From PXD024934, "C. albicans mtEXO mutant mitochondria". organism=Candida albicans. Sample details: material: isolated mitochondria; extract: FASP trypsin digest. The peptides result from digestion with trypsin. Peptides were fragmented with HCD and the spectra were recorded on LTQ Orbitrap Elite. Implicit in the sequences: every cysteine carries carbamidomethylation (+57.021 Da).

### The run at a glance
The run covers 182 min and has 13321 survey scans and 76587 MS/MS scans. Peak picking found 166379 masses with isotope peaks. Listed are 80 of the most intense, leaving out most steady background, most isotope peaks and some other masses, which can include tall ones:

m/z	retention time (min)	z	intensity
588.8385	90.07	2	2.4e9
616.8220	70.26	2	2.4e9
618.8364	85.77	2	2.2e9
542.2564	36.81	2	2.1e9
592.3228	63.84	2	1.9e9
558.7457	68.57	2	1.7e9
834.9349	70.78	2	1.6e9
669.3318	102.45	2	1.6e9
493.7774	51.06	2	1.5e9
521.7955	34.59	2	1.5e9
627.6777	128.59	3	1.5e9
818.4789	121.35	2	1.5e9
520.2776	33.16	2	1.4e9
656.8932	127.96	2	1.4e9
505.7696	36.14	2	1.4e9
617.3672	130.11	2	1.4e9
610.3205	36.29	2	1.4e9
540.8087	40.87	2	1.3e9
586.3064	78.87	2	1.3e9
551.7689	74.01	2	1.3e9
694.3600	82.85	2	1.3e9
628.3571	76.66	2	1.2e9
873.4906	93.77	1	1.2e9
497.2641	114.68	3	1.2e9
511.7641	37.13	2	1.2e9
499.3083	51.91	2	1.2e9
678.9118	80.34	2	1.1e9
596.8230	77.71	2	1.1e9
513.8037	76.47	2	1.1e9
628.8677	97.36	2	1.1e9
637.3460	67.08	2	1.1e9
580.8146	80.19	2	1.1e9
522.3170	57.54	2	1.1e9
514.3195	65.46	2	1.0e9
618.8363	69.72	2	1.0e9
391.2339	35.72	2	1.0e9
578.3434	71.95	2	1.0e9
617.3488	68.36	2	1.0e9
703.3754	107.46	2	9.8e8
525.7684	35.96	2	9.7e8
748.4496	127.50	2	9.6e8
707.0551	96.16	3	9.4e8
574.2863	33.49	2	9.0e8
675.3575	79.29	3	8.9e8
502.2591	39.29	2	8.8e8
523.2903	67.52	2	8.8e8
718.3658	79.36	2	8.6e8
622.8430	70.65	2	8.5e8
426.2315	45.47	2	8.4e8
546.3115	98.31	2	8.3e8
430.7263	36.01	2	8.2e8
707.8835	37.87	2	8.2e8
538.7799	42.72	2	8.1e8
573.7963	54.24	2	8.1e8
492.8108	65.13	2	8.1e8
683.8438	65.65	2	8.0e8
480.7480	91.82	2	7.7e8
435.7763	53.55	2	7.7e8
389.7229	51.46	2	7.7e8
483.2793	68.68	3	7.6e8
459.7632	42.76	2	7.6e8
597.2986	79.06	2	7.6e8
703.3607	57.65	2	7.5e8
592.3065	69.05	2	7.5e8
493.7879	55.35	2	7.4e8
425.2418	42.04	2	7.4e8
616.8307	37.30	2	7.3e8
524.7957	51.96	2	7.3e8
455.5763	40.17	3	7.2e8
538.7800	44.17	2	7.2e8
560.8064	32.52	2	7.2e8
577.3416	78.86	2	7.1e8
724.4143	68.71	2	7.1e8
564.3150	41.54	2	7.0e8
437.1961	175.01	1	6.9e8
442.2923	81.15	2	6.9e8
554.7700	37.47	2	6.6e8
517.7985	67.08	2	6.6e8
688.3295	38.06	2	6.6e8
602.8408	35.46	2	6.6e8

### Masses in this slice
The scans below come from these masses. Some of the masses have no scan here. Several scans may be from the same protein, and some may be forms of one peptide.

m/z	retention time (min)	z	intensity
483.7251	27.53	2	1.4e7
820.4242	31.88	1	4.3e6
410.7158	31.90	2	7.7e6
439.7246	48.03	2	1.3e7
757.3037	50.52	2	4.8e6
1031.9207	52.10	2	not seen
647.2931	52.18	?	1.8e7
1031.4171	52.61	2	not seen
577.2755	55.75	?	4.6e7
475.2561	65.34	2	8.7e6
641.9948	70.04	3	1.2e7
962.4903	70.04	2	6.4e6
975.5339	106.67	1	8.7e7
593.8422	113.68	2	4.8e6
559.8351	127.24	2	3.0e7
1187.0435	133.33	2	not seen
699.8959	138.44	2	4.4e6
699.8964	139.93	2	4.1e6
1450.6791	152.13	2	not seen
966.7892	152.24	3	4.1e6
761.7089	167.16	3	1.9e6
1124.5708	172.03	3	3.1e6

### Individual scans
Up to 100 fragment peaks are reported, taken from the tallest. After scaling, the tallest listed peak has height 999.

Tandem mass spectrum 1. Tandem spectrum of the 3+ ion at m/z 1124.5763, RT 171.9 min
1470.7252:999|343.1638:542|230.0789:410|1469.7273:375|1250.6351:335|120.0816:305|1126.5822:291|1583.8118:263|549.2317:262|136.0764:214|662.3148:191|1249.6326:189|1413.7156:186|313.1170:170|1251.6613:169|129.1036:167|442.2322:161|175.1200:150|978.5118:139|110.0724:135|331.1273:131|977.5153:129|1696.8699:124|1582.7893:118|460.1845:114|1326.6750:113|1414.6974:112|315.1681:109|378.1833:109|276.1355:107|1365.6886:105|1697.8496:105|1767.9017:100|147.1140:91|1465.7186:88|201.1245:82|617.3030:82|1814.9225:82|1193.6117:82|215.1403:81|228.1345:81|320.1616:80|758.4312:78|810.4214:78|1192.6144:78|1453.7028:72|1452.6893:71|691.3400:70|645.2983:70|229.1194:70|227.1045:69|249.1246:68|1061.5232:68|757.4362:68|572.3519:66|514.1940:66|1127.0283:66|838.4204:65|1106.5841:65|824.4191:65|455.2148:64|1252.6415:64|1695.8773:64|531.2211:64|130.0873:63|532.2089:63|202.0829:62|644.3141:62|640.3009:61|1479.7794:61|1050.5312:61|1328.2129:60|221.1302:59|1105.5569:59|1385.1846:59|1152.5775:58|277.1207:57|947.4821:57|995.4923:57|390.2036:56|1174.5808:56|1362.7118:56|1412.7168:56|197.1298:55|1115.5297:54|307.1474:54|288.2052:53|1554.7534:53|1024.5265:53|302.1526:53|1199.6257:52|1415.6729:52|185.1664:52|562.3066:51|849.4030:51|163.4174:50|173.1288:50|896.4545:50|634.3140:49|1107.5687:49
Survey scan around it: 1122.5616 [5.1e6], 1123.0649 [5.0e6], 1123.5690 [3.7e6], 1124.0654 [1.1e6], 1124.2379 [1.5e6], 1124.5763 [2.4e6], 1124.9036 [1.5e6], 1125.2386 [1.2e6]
Peak annotations: 147.1140 y1, 307.1474 y2, 378.1833 y3, 562.3066 y5, 810.4214 y7, 1326.6750 y23 2+, 230.0789 b2, 343.1638 b3, 442.2322 b4, 129.1036 y1-H2O, 130.0873 y1-NH3, 1249.6326 y11-H2O, 202.0829 a2, 315.1681 a3, 302.1526 int TFA-H2O, 320.1616 int TFA, 455.2148 int PELD, 110.0724 imm. H, 120.0816 imm. F, 136.0764 imm. Y, 1250.6351 y11-H2O isotope
Best match: NDLVYNPELDVHFPHLTVDQTLTFAIACK selected as M+1 [0.70] or NDLVYN[Deamidated]PELDVHFPHLTVDQTLTFAIACK [0.20]
The 1 Da shift has two readings: isotope or deamidation.

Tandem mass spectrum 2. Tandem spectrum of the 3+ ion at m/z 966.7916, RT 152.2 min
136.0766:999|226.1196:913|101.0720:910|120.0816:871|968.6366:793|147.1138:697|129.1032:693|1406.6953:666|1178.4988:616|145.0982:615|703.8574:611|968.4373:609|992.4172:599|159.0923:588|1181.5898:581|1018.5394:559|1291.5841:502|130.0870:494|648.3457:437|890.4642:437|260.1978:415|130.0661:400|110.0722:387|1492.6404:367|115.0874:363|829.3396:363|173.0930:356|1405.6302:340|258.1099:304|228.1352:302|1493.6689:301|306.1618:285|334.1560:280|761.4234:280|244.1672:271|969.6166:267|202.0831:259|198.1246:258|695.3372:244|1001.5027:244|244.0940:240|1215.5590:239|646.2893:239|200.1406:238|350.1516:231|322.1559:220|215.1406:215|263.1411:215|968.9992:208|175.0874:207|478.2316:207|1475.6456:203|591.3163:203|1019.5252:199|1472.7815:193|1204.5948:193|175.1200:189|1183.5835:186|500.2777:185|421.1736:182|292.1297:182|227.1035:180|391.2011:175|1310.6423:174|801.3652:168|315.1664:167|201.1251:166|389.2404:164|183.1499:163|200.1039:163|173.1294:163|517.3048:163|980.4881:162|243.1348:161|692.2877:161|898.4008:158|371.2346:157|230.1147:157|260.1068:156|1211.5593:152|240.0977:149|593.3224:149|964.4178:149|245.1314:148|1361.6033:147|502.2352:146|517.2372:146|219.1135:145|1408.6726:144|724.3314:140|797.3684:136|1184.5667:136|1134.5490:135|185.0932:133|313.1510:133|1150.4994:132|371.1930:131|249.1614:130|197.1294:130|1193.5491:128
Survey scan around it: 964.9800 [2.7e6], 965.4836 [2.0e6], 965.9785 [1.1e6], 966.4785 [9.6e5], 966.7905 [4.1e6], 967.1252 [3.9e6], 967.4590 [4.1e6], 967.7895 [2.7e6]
Peak annotations: 147.1138 y1, 260.1978 y2, 389.2404 y3, 517.3048 y4, 648.3457 y5, 761.4234 y6, 890.4642 y7, 1018.5394 y8, 1181.5898 y9, 1406.6953 y11, 703.8574 y11 2+, 173.0930 b2, 692.2877 b6, 829.3396 b7, 992.4172 b8, 1178.4988 b9, 1291.5841 b10, 646.2893 b10 2+, 1405.6302 b11, 1492.6404 b12, 129.1032 y1-H2O, 130.0870 y1-NH3, 371.2346 y3-H2O, 500.2777 y4-NH3, 1001.5027 y8-NH3, 695.3372 y11-NH3 2+, 1475.6456 b12-NH3, 145.0982 a2, 964.4178 a8, 1150.4994 a9, 185.0932 int SP, 198.1246 int PQ-CO, 200.1039 int AQ, 200.1406 int LN-CO, 202.0831 int NS, 215.1406 int EL-CO, 226.1196 int PQ, 228.1352 int LN, 230.1147 int QE-CO, 240.0977 int QE-H2O, 243.1348 int EL, 244.0940 int QD, 245.1314 int LM, 258.1099 int QE, 260.1068 int MQ, 292.1297 int QY, 313.1510 int SPQ, 315.1664 int LNS, 322.1559 int YW-CO, 350.1516 int YW, 371.1930 int QEL, 421.1736 int YQE, 502.2352 int QELM, 101.0720 imm. Q, 110.0722 imm. H, 120.0816 imm. F, 136.0766 imm. Y, 159.0923 imm. W
Best match: TAQDFEHYWLNSPQYQELMQEIK [0.99]

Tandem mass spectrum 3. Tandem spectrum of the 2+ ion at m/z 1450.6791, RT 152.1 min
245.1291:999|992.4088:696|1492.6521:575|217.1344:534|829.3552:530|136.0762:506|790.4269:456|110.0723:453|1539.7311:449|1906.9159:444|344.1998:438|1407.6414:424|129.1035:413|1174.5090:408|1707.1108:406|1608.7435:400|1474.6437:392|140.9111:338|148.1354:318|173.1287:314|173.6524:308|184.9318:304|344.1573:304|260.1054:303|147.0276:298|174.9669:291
Peak annotations: 1906.9159 y15, 829.3552 b7, 992.4088 b8, 1492.6521 b12, 129.1035 y1-H2O, 1474.6437 b12-H2O, 110.0723 imm. H, 136.0762 imm. Y
Best match: TAQDFEHYWLNSPQYQELMQEIK selected as M+2 [0.40] or TAQDFEHYWLNSPQYQ[Deamidated]ELMQEIK selected as M+1 [0.10] or TAQDFEHYWLNSPQYQELMQ[Deamidated]EIK selected as M+1 [0.05]
The 1 Da shift has two readings: isotope or deamidation.

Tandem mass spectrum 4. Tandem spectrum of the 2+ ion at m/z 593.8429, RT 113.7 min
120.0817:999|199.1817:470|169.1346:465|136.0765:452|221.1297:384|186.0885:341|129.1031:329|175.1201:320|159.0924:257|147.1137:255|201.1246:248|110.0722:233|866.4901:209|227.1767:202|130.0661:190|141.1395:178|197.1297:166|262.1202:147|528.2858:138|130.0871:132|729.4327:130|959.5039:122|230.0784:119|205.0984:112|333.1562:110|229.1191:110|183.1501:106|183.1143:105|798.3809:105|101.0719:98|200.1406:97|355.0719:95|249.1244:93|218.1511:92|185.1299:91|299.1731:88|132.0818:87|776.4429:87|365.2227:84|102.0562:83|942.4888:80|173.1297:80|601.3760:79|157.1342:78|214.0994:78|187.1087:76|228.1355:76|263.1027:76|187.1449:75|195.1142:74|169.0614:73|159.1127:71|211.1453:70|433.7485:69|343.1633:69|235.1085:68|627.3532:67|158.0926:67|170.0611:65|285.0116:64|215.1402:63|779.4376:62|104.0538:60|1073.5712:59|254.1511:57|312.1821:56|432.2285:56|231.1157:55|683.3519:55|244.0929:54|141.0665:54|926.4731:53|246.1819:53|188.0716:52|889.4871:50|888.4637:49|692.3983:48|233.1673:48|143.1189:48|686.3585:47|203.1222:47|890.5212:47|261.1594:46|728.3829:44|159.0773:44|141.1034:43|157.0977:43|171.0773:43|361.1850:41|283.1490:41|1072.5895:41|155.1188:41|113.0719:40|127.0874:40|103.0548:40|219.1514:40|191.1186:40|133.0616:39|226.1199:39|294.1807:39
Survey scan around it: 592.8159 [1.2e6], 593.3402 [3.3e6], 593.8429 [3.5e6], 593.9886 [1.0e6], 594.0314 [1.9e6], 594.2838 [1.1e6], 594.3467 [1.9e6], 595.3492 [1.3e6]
Peak annotations: 147.1137 y1, 218.1511 y2, 365.2227 y3, 528.2858 y4, 627.3532 y5, 888.4637 y7, 959.5039 y8, 1072.5895 y9, 227.1767 b2, 129.1031 y1-H2O, 130.0871 y1-NH3, 200.1406 y2-H2O, 201.1246 y2-NH3, 199.1817 a2, 299.1731 int LAN, 333.1562 int ANF, 432.2285 int ANFV, 120.0817 imm. F, 136.0765 imm. Y
Best match: ILANFVYFAK selected as M+1 [0.99]

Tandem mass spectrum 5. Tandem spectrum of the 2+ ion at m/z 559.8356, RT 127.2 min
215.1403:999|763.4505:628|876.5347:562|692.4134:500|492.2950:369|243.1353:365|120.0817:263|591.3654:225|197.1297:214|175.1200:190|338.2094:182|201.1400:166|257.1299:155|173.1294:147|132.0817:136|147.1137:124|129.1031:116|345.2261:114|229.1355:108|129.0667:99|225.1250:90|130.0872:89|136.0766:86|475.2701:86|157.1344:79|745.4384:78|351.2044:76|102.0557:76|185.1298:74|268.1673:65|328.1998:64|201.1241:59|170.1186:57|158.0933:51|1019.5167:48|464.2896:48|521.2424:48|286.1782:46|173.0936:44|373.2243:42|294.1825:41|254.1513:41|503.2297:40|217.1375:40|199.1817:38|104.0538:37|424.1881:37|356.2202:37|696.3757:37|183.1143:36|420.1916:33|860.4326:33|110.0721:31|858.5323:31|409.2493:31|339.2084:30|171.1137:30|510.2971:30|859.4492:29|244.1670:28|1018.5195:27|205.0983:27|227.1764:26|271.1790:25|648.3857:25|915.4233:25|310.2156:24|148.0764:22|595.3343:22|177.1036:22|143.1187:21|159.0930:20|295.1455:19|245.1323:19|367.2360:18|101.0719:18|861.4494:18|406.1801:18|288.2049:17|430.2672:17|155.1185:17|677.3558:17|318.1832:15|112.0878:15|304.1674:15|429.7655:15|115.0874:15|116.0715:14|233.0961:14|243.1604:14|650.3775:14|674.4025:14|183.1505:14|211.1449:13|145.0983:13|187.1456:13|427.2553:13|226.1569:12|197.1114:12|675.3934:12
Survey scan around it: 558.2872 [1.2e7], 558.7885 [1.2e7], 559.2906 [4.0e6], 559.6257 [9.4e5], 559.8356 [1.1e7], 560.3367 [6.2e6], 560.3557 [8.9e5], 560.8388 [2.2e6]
Peak annotations: 175.1200 y1, 288.2049 y2, 345.2261 y3, 492.2950 y4, 591.3654 y5, 692.4134 y6, 763.4505 y7, 876.5347 y8, 243.1353 b2, 356.2202 b3, 427.2553 b4, 158.0933 y1-NH3, 271.1790 y2-NH3, 328.1998 y3-NH3, 475.2701 y4-NH3, 674.4025 y6-H2O, 745.4384 y7-H2O, 373.2243 y7-H2O 2+, 858.5323 y8-H2O, 429.7655 y8-H2O 2+, 225.1250 b2-H2O, 338.2094 b3-H2O, 409.2493 b4-H2O, 510.2971 b5-H2O, 102.0557 a1, 215.1403 a2, 143.1187 int GL-CO, 145.0983 int AT-CO, 157.1344 int LA-CO, 171.1137 int GL, 173.0936 int AT, 173.1294 int TV-CO, 177.1036 int FG-CO, 183.1143 int TV-H2O, 185.1298 int LA, 199.1817 int IL-CO, 201.1241 int TV, 205.0983 int FG, 227.1764 int IL, 268.1673 int LAT-H2O, 286.1782 int LAT, 304.1674 int VFG, 318.1832 int FGL, 112.0878 imm. R-NH3, 120.0817 imm. F
Best match: EILATVFGLR [0.99]

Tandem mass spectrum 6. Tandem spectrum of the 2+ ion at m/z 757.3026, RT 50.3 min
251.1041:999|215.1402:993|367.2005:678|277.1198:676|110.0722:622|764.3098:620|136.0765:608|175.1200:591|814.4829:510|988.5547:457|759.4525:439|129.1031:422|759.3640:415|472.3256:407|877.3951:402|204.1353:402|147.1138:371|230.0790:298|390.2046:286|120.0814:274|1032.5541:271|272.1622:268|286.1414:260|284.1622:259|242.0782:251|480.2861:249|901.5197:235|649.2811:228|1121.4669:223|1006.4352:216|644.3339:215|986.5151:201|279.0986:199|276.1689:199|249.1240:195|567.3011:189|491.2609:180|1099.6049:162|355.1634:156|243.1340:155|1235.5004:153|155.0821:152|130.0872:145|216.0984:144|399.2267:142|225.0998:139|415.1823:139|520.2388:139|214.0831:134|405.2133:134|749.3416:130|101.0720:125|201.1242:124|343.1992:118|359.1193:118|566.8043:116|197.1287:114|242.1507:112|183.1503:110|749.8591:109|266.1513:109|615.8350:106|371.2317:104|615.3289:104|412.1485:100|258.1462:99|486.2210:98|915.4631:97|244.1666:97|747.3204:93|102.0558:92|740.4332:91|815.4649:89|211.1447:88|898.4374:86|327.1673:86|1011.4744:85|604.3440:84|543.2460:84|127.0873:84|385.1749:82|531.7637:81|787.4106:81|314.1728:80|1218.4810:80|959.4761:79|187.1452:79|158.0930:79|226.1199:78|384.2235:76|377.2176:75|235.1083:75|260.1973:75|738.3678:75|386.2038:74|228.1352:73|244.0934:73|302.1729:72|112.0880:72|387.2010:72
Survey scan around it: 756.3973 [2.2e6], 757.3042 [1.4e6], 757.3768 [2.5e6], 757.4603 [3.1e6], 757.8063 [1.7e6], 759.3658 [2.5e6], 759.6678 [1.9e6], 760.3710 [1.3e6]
Peak annotations: 175.1200 y1, 276.1689 y2, 405.2133 y3, 520.2388 y4, 649.2811 y5, 764.3098 y6, 877.3951 y7, 1006.4352 y8, 1121.4669 y9, 1235.5004 y10, 279.0986 b2, 158.0930 y1-NH3, 387.2010 y3-H2O, 1218.4810 y10-NH3, 251.1041 a2, 359.1193 int NDE, 102.0558 imm. E, 112.0880 imm. R-NH3, 136.0765 imm. Y
Best match: DYNDEIDEDETR [0.99]

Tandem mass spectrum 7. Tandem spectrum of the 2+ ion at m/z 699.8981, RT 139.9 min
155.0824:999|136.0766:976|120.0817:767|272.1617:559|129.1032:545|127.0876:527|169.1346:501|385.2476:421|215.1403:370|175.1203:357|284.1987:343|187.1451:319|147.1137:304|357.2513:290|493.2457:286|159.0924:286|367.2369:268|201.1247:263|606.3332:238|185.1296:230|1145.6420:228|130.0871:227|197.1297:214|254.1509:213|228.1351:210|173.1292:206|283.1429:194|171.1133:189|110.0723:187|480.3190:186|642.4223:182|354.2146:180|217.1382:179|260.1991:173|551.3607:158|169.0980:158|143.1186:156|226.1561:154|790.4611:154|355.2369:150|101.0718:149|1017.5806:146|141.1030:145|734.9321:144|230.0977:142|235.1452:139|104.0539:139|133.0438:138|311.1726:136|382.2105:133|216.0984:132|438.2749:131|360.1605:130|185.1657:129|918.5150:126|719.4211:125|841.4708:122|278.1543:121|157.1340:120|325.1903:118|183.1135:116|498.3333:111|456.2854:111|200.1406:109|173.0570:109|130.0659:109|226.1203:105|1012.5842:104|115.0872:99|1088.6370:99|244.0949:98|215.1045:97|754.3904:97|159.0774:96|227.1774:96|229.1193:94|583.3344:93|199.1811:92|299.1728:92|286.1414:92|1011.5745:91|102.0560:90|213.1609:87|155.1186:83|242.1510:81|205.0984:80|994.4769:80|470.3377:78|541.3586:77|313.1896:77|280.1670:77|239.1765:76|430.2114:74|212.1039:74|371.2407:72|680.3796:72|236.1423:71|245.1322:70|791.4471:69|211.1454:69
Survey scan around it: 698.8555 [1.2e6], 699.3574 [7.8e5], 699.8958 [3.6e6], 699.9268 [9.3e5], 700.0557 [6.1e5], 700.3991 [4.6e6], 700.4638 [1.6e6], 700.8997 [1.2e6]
Peak annotations: 147.1137 y1, 278.1543 y2, 493.2457 y4, 606.3332 y5, 719.4211 y6, 790.4611 y7, 918.5150 y8, 1017.5806 y9, 1145.6420 y11, 155.0824 b2, 254.1509 b3, 311.1726 b4, 382.2105 b5, 680.3796 b8, 129.1032 y1-H2O, 130.0871 y1-NH3, 236.1423 b3-H2O, 127.0876 a2, 226.1561 a3, 354.2146 a5, 228.1351 int VGA, 299.1728 int AVQ, 313.1896 int QAI, 325.1903 int PVGA, 385.2476 int AILS, 101.0718 imm. Q, 104.0539 imm. M
Best match: GPVGAVQAILSQMK [0.99]

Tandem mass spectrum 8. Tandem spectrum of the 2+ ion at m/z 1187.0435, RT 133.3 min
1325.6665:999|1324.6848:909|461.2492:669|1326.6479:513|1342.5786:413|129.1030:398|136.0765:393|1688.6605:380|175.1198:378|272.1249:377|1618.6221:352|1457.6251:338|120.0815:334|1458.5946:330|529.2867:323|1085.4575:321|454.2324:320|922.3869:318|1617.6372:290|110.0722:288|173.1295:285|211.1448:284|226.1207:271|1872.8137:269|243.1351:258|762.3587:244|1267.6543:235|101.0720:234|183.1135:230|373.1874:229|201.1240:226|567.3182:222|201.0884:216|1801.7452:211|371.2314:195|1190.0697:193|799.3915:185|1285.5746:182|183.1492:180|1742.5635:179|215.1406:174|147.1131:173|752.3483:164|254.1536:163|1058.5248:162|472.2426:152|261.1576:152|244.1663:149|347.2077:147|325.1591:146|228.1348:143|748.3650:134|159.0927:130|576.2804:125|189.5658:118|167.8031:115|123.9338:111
Peak annotations: 175.1198 y1, 347.2077 y3, 461.2492 y4, 576.2804 y5, 762.3587 y6, 922.3869 y7, 1085.4575 y8, 1285.5746 y10, 1342.5786 y11, 1457.6251 y12, 1617.6372 y13, 1688.6605 y14, 1801.7452 y15, 1872.8137 y16, 371.2314 b4, 272.1249 int AEA, 136.0765 imm. Y, 159.0927 imm. W
Best match: VSIAEALACN[Deamidated]GSIYCWDNATR selected as M+1 [0.90]

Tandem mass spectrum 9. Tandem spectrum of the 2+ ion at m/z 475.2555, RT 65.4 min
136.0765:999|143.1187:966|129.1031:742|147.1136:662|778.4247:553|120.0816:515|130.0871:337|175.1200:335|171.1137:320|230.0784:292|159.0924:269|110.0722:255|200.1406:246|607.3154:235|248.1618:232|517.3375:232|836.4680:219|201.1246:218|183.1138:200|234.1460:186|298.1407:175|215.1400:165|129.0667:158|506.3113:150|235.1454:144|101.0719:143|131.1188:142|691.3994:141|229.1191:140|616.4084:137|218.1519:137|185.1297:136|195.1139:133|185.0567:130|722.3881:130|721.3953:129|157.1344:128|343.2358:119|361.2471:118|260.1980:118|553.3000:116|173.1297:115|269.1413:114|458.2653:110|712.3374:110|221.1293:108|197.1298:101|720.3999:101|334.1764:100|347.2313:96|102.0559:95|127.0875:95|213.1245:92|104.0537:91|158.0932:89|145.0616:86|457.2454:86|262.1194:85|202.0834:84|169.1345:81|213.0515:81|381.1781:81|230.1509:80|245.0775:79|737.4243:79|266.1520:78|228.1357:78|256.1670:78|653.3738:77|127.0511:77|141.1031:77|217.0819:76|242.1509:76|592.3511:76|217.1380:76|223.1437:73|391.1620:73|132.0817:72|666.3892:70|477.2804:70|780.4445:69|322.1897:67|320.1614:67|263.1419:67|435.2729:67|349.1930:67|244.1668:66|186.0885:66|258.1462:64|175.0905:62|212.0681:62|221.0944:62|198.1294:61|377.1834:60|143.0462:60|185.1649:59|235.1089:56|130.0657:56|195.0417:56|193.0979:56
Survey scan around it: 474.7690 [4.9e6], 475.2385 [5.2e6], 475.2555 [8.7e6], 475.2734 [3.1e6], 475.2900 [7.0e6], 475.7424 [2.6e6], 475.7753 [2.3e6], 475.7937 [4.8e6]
Peak annotations: 147.1136 y1, 218.1519 y2, 223.1437 y4 2+, 592.3511 y5, 721.3953 y6, 229.1191 b2, 129.1031 y1-H2O, 130.0871 y1-NH3, 200.1406 y2-H2O, 201.1246 a2, 102.0559 imm. E, 120.0816 imm. F
Best match: LDEFNLAK [0.80]
Probably mixed in: GISGQALFR, charge 2, m/z 474.77; its peaks: 171.1137 b2, 175.1200 y1, 258.1462 b3, 322.1897 y2, 435.2729 y3, 506.3113 y4, 778.4247 y7

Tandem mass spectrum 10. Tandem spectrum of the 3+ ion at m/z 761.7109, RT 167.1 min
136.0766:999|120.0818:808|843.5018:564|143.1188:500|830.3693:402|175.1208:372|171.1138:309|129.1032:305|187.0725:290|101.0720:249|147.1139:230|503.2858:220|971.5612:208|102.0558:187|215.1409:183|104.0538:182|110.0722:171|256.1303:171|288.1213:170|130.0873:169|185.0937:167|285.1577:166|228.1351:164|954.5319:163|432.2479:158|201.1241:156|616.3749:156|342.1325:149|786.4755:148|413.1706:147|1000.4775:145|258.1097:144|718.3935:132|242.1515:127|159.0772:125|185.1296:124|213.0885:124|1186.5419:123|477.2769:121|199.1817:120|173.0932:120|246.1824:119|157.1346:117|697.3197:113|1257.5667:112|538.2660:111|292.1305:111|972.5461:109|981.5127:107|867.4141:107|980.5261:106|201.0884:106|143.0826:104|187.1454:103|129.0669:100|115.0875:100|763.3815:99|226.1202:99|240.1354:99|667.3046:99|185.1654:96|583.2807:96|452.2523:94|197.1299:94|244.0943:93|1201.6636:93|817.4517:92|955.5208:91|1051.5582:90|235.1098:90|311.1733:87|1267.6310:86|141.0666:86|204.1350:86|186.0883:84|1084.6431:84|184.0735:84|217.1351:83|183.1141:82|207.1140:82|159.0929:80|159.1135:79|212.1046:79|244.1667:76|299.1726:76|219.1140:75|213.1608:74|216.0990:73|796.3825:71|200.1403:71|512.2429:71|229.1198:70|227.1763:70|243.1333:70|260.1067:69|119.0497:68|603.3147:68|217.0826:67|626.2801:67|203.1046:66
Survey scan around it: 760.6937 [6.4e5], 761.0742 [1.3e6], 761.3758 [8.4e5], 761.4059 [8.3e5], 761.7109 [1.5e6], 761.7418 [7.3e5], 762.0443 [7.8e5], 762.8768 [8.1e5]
Peak annotations: 175.1208 y1, 219.1140 y3 2+, 538.2660 y4, 667.3046 y5, 830.3693 y6, 1000.4775 y8, 1186.5419 y10, 1257.5667 y11, 203.1046 b2, 185.0937 b2-H2O, 256.1303 b3-H2O, 603.3147 b6-H2O, 244.0943 int GEG, 258.1097 int AGE, 101.0720 imm. Q, 102.0558 imm. E, 120.0818 imm. F, 136.0766 imm. Y
Best match: TTAFVTIYQAGEGIYETFDR selected as M+1 [0.90]

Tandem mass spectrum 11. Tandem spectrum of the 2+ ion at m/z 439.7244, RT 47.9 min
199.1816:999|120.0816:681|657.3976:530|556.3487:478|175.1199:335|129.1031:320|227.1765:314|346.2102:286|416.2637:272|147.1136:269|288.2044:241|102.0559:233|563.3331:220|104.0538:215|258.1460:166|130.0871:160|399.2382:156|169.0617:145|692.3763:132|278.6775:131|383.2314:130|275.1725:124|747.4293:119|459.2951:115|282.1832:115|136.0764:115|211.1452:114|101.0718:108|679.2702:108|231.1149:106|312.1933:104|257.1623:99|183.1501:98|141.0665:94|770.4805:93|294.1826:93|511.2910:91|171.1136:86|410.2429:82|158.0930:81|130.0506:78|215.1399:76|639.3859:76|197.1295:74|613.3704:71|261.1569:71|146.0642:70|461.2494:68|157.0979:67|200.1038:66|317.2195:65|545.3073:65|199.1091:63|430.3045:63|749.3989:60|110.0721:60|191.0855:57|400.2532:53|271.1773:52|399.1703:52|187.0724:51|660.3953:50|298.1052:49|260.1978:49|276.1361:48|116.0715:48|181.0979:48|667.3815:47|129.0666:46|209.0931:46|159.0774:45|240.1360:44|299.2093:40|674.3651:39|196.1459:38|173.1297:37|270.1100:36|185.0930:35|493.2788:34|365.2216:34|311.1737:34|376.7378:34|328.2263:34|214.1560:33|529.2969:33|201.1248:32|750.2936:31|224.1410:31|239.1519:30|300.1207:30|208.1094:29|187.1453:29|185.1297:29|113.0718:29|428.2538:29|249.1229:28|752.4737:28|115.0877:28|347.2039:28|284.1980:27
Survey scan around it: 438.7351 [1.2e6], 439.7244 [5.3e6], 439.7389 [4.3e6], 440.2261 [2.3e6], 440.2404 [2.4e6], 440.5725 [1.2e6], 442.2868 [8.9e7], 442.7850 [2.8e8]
Peak annotations: 175.1199 y1, 288.2044 y2, 416.2637 y3, 563.3331 y4, 692.3763 y5, 749.3989 y6, 187.0724 b2, 158.0930 y1-NH3, 271.1773 y2-NH3, 399.2382 y3-NH3, 674.3651 y5-H2O, 169.0617 b2-H2O, 298.1052 b3-H2O, 102.0559 a1, 159.0774 a2, 101.0718 imm. Q, 120.0816 imm. F
Best match: EGEFQLR [0.99]

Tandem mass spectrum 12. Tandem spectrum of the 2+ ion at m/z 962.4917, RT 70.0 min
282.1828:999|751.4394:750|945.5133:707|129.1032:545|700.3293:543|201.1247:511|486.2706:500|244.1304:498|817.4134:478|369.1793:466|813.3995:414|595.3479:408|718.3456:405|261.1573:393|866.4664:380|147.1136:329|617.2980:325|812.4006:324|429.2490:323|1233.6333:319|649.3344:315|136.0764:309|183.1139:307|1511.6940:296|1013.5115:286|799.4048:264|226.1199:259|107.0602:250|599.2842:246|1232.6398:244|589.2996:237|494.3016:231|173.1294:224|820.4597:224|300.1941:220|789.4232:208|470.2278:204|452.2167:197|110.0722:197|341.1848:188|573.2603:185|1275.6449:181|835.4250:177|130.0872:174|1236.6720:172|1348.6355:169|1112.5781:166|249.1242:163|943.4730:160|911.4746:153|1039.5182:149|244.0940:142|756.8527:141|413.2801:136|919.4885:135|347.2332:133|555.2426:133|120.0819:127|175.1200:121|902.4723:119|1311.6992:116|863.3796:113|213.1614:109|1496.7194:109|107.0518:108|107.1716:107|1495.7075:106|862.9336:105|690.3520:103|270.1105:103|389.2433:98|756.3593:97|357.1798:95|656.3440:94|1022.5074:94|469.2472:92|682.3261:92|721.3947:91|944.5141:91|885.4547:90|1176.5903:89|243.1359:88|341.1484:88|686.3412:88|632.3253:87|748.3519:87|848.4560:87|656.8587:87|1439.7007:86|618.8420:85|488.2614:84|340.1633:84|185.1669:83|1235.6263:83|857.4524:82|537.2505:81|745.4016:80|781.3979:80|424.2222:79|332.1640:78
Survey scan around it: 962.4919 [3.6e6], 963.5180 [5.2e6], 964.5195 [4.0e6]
Peak annotations: 147.1136 y1, 261.1573 y2, 429.2490 y4, 486.2706 y5, 649.3344 y6, 812.4006 y7, 911.4746 y8, 1039.5182 y9, 1176.5903 y10, 1348.6355 y12, 1511.6940 y13, 756.3593 y13 2+, 201.1247 b2, 300.1941 b3, 413.2801 b4, 885.4547 b8, 1013.5115 b9, 1112.5781 b10, 1275.6449 b11, 129.1032 y1-H2O, 130.0872 y1-NH3, 244.1304 y2-NH3, 469.2472 y5-NH3, 1022.5074 y9-NH3, 183.1139 b2-H2O, 282.1828 b3-H2O, 173.1294 a2, 857.4524 a8, 226.1199 int GPA, 340.1633 int GPAN, 110.0722 imm. H, 136.0764 imm. Y
Best match: VTVLYDGHQVYYGPANK [0.99]

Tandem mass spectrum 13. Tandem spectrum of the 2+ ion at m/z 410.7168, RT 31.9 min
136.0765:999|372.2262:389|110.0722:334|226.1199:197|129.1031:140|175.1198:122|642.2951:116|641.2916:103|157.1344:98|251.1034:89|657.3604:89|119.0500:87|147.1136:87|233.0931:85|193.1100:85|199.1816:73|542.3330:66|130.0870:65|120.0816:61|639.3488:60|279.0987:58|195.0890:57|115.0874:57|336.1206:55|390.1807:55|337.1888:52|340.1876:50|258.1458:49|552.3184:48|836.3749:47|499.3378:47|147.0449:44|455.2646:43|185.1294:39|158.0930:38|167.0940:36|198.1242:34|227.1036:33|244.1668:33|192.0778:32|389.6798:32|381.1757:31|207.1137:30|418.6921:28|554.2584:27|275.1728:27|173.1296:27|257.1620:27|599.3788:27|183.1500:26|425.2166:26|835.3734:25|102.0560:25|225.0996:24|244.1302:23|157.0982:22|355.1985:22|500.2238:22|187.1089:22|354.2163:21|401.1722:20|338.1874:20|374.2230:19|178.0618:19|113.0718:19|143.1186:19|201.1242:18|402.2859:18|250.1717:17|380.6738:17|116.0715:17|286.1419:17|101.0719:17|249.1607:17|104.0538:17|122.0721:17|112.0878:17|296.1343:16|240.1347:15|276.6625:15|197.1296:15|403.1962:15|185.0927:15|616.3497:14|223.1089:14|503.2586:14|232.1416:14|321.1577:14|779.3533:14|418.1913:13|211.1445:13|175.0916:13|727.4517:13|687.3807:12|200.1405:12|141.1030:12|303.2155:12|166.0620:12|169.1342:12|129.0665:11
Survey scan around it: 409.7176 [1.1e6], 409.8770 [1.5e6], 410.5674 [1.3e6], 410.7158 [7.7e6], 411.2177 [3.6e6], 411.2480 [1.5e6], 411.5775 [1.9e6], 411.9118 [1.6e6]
Peak annotations: 147.1136 y1, 275.1728 y2, 372.2262 y3, 542.3330 y5, 657.3604 y6, 279.0987 b2, 336.1206 b3, 129.1031 y1-H2O, 130.0870 y1-NH3, 257.1620 y2-H2O, 258.1458 y2-NH3, 354.2163 y3-H2O, 355.1985 y3-NH3, 639.3488 y6-H2O, 251.1034 a2, 286.1419 int DGL, 101.0719 imm. Q, 136.0765 imm. Y
Best match: YDGLPQK [0.99]
Probably mixed in: ASHPIEVPVKR, charge 3, m/z 411.58; its peaks: 175.1198 y1, 296.1343 b3, 303.2155 y2, 402.2859 y3, 499.3378 y4, 727.4517 y6

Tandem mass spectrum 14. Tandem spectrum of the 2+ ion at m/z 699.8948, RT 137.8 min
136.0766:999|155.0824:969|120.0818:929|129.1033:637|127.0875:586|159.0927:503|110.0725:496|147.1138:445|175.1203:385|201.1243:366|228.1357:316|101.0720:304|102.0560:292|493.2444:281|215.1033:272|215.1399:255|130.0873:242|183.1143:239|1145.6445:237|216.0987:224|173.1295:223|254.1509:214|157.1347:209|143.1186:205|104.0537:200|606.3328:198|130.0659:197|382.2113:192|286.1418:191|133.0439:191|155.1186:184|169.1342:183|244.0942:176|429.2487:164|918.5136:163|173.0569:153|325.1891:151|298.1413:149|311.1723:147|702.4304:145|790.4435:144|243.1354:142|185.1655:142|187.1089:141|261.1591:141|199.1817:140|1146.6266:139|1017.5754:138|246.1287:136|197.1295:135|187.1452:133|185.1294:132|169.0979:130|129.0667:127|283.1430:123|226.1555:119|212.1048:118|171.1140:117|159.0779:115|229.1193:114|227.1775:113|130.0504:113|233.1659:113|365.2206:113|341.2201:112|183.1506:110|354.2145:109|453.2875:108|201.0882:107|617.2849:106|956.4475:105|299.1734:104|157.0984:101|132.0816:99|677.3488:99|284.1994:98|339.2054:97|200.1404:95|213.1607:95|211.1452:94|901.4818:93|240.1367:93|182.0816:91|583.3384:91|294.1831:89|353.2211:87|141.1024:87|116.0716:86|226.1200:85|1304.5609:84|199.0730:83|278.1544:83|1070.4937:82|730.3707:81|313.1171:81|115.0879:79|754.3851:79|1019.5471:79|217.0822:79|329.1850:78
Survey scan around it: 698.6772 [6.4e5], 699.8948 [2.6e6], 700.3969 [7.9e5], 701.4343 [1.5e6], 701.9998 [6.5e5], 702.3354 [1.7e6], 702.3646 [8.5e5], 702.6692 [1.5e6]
Same precursor as scan 7, but 2 min earlier. The peaks in common include scan 7's y1, y2, y4, y5, y7, y8, y9 and y11.
Peak annotations: 147.1138 y1, 278.1544 y2, 493.2444 y4, 606.3328 y5, 790.4435 y7, 918.5136 y8, 1017.5754 y9, 1145.6445 y11, 155.0824 b2, 254.1509 b3, 311.1723 b4, 382.2113 b5, 129.1033 y1-H2O, 130.0873 y1-NH3, 901.4818 y8-NH3, 127.0875 a2, 226.1555 a3, 354.2145 a5, 228.1357 int VGA, 299.1734 int AVQ, 325.1891 int PVGA, 329.1850 int LSQ, 101.0720 imm. Q, 104.0537 imm. M
Best match: GPVGAVQAILSQMK [0.99]

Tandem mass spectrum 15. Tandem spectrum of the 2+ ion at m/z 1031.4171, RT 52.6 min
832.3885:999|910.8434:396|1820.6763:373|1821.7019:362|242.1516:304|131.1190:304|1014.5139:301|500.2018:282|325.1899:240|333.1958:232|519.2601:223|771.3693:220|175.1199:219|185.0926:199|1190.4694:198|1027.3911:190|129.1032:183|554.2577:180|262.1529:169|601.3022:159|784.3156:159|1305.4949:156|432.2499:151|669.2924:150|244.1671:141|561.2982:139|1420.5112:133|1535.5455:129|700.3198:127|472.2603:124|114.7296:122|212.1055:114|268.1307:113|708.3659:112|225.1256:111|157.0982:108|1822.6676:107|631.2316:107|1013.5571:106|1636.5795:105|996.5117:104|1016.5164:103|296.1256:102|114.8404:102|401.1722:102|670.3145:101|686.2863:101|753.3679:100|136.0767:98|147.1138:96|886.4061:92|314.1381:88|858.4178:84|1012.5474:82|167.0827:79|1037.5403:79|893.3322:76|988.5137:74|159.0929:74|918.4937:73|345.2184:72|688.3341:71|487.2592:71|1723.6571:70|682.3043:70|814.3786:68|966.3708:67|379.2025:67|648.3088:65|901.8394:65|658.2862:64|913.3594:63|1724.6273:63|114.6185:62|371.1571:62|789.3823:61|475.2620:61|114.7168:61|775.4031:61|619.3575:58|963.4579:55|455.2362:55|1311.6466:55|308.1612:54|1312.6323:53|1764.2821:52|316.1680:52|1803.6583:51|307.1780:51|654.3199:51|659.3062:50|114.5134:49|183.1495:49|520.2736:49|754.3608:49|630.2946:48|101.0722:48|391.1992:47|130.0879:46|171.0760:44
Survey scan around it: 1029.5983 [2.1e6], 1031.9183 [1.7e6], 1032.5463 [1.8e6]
Peak annotations: 175.1199 y1, 262.1529 y2, 391.1992 y3, 554.2577 y4, 669.2924 y5, 784.3156 y6, 913.3594 y7, 1027.3911 y8, 1190.4694 y9, 1305.4949 y10, 1420.5112 y11, 1535.5455 y12, 1636.5795 y13, 1820.6763 y15, 910.8434 y15 2+, 242.1516 b2, 1803.6583 y15-NH3, 901.8394 y15-H2O 2+, 966.3708 y16-NH3 2+, 225.1256 b2-NH3, 401.1722 int PSTD, 101.0722 imm. Q, 136.0767 imm. Y
Best match: IQPSTDDDYNEDDYESR [0.99]

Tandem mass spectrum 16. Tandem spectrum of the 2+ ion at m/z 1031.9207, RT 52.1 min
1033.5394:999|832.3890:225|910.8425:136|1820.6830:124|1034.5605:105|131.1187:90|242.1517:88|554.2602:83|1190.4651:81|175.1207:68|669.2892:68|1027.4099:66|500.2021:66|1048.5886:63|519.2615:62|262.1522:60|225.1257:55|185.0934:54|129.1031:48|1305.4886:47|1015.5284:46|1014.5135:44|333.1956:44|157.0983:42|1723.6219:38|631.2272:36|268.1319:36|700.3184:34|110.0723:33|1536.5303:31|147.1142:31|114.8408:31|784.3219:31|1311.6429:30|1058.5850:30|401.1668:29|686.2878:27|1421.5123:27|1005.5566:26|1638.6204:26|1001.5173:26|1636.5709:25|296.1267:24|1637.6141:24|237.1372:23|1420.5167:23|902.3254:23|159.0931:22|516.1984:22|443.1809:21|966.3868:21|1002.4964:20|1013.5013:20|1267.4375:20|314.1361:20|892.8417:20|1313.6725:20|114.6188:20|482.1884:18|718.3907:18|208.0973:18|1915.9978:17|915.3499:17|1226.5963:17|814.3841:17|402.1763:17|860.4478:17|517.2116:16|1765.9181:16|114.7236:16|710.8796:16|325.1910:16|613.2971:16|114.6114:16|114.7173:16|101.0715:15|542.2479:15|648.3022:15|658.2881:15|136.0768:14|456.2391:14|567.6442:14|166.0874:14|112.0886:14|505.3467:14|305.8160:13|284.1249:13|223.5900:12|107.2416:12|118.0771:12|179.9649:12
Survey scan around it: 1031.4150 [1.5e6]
Peak annotations: 175.1207 y1, 262.1522 y2, 554.2602 y4, 669.2892 y5, 784.3219 y6, 1027.4099 y8, 1190.4651 y9, 1305.4886 y10, 1420.5167 y11, 1636.5709 y13, 1723.6219 y14, 1820.6830 y15, 910.8425 y15 2+, 242.1517 b2, 902.3254 y15-NH3 2+, 225.1257 b2-NH3, 401.1668 int PSTD, 516.1984 int PSTDD, 631.2272 int PSTDDD, 101.0715 imm. Q, 112.0886 imm. R-NH3, 136.0768 imm. Y, 1421.5123 y11 isotope
Best match: IQPSTDDDYNEDDYESR selected as M+1 [0.99]

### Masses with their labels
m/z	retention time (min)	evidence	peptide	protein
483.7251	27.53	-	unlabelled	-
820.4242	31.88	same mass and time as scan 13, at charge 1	YDGLPQK	SNQ2
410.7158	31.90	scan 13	YDGLPQK	SNQ2
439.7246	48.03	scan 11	EGEFQLR	SNQ2
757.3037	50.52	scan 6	DYNDEIDEDETR	SNQ2
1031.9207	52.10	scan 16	IQPSTDDDYNEDDYESR selected as M+1	SNQ2
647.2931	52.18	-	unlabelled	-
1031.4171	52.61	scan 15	IQPSTDDDYNEDDYESR	SNQ2
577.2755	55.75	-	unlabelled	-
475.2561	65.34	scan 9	LDEFNLAK (uncertain)	SNQ2, if the peptide is right
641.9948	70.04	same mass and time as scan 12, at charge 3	VTVLYDGHQVYYGPANK	SNQ2
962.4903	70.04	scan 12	VTVLYDGHQVYYGPANK	SNQ2
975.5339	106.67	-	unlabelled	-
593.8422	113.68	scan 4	ILANFVYFAK selected as M+1	SNQ2
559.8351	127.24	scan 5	EILATVFGLR	SNQ2
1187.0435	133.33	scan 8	VSIAEALACN[Deamidated]GSIYCWDNATR selected as M+1	SNQ2
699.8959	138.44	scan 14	GPVGAVQAILSQMK	SNQ2
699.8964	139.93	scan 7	GPVGAVQAILSQMK	SNQ2
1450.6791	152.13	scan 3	TAQDFEHYWLNSPQYQELMQEIK selected as M+2 (only a guess)	SNQ2, if the peptide is right
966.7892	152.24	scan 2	TAQDFEHYWLNSPQYQELMQEIK	SNQ2
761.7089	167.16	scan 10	TTAFVTIYQAGEGIYETFDR selected as M+1	SNQ2
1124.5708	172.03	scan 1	NDLVYNPELDVHFPHLTVDQTLTFAIACK selected as M+1 (uncertain)	SNQ2

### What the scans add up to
- Scans 1, 2, 4, 5, 6, 7, 8, 10, 11, 12, 13, 14, 15 and 16: 12 peptides of ATP-binding cassette transporter (SNQ2, A0A1D8PQ95). These scans cover residues 25-41, 76-82, 91-100, 137-150, 204-210, 218-246, 266-275, 298-318, 341-377 and 421-455 of its 1495 residues. Scans 3 and 9 may belong here too.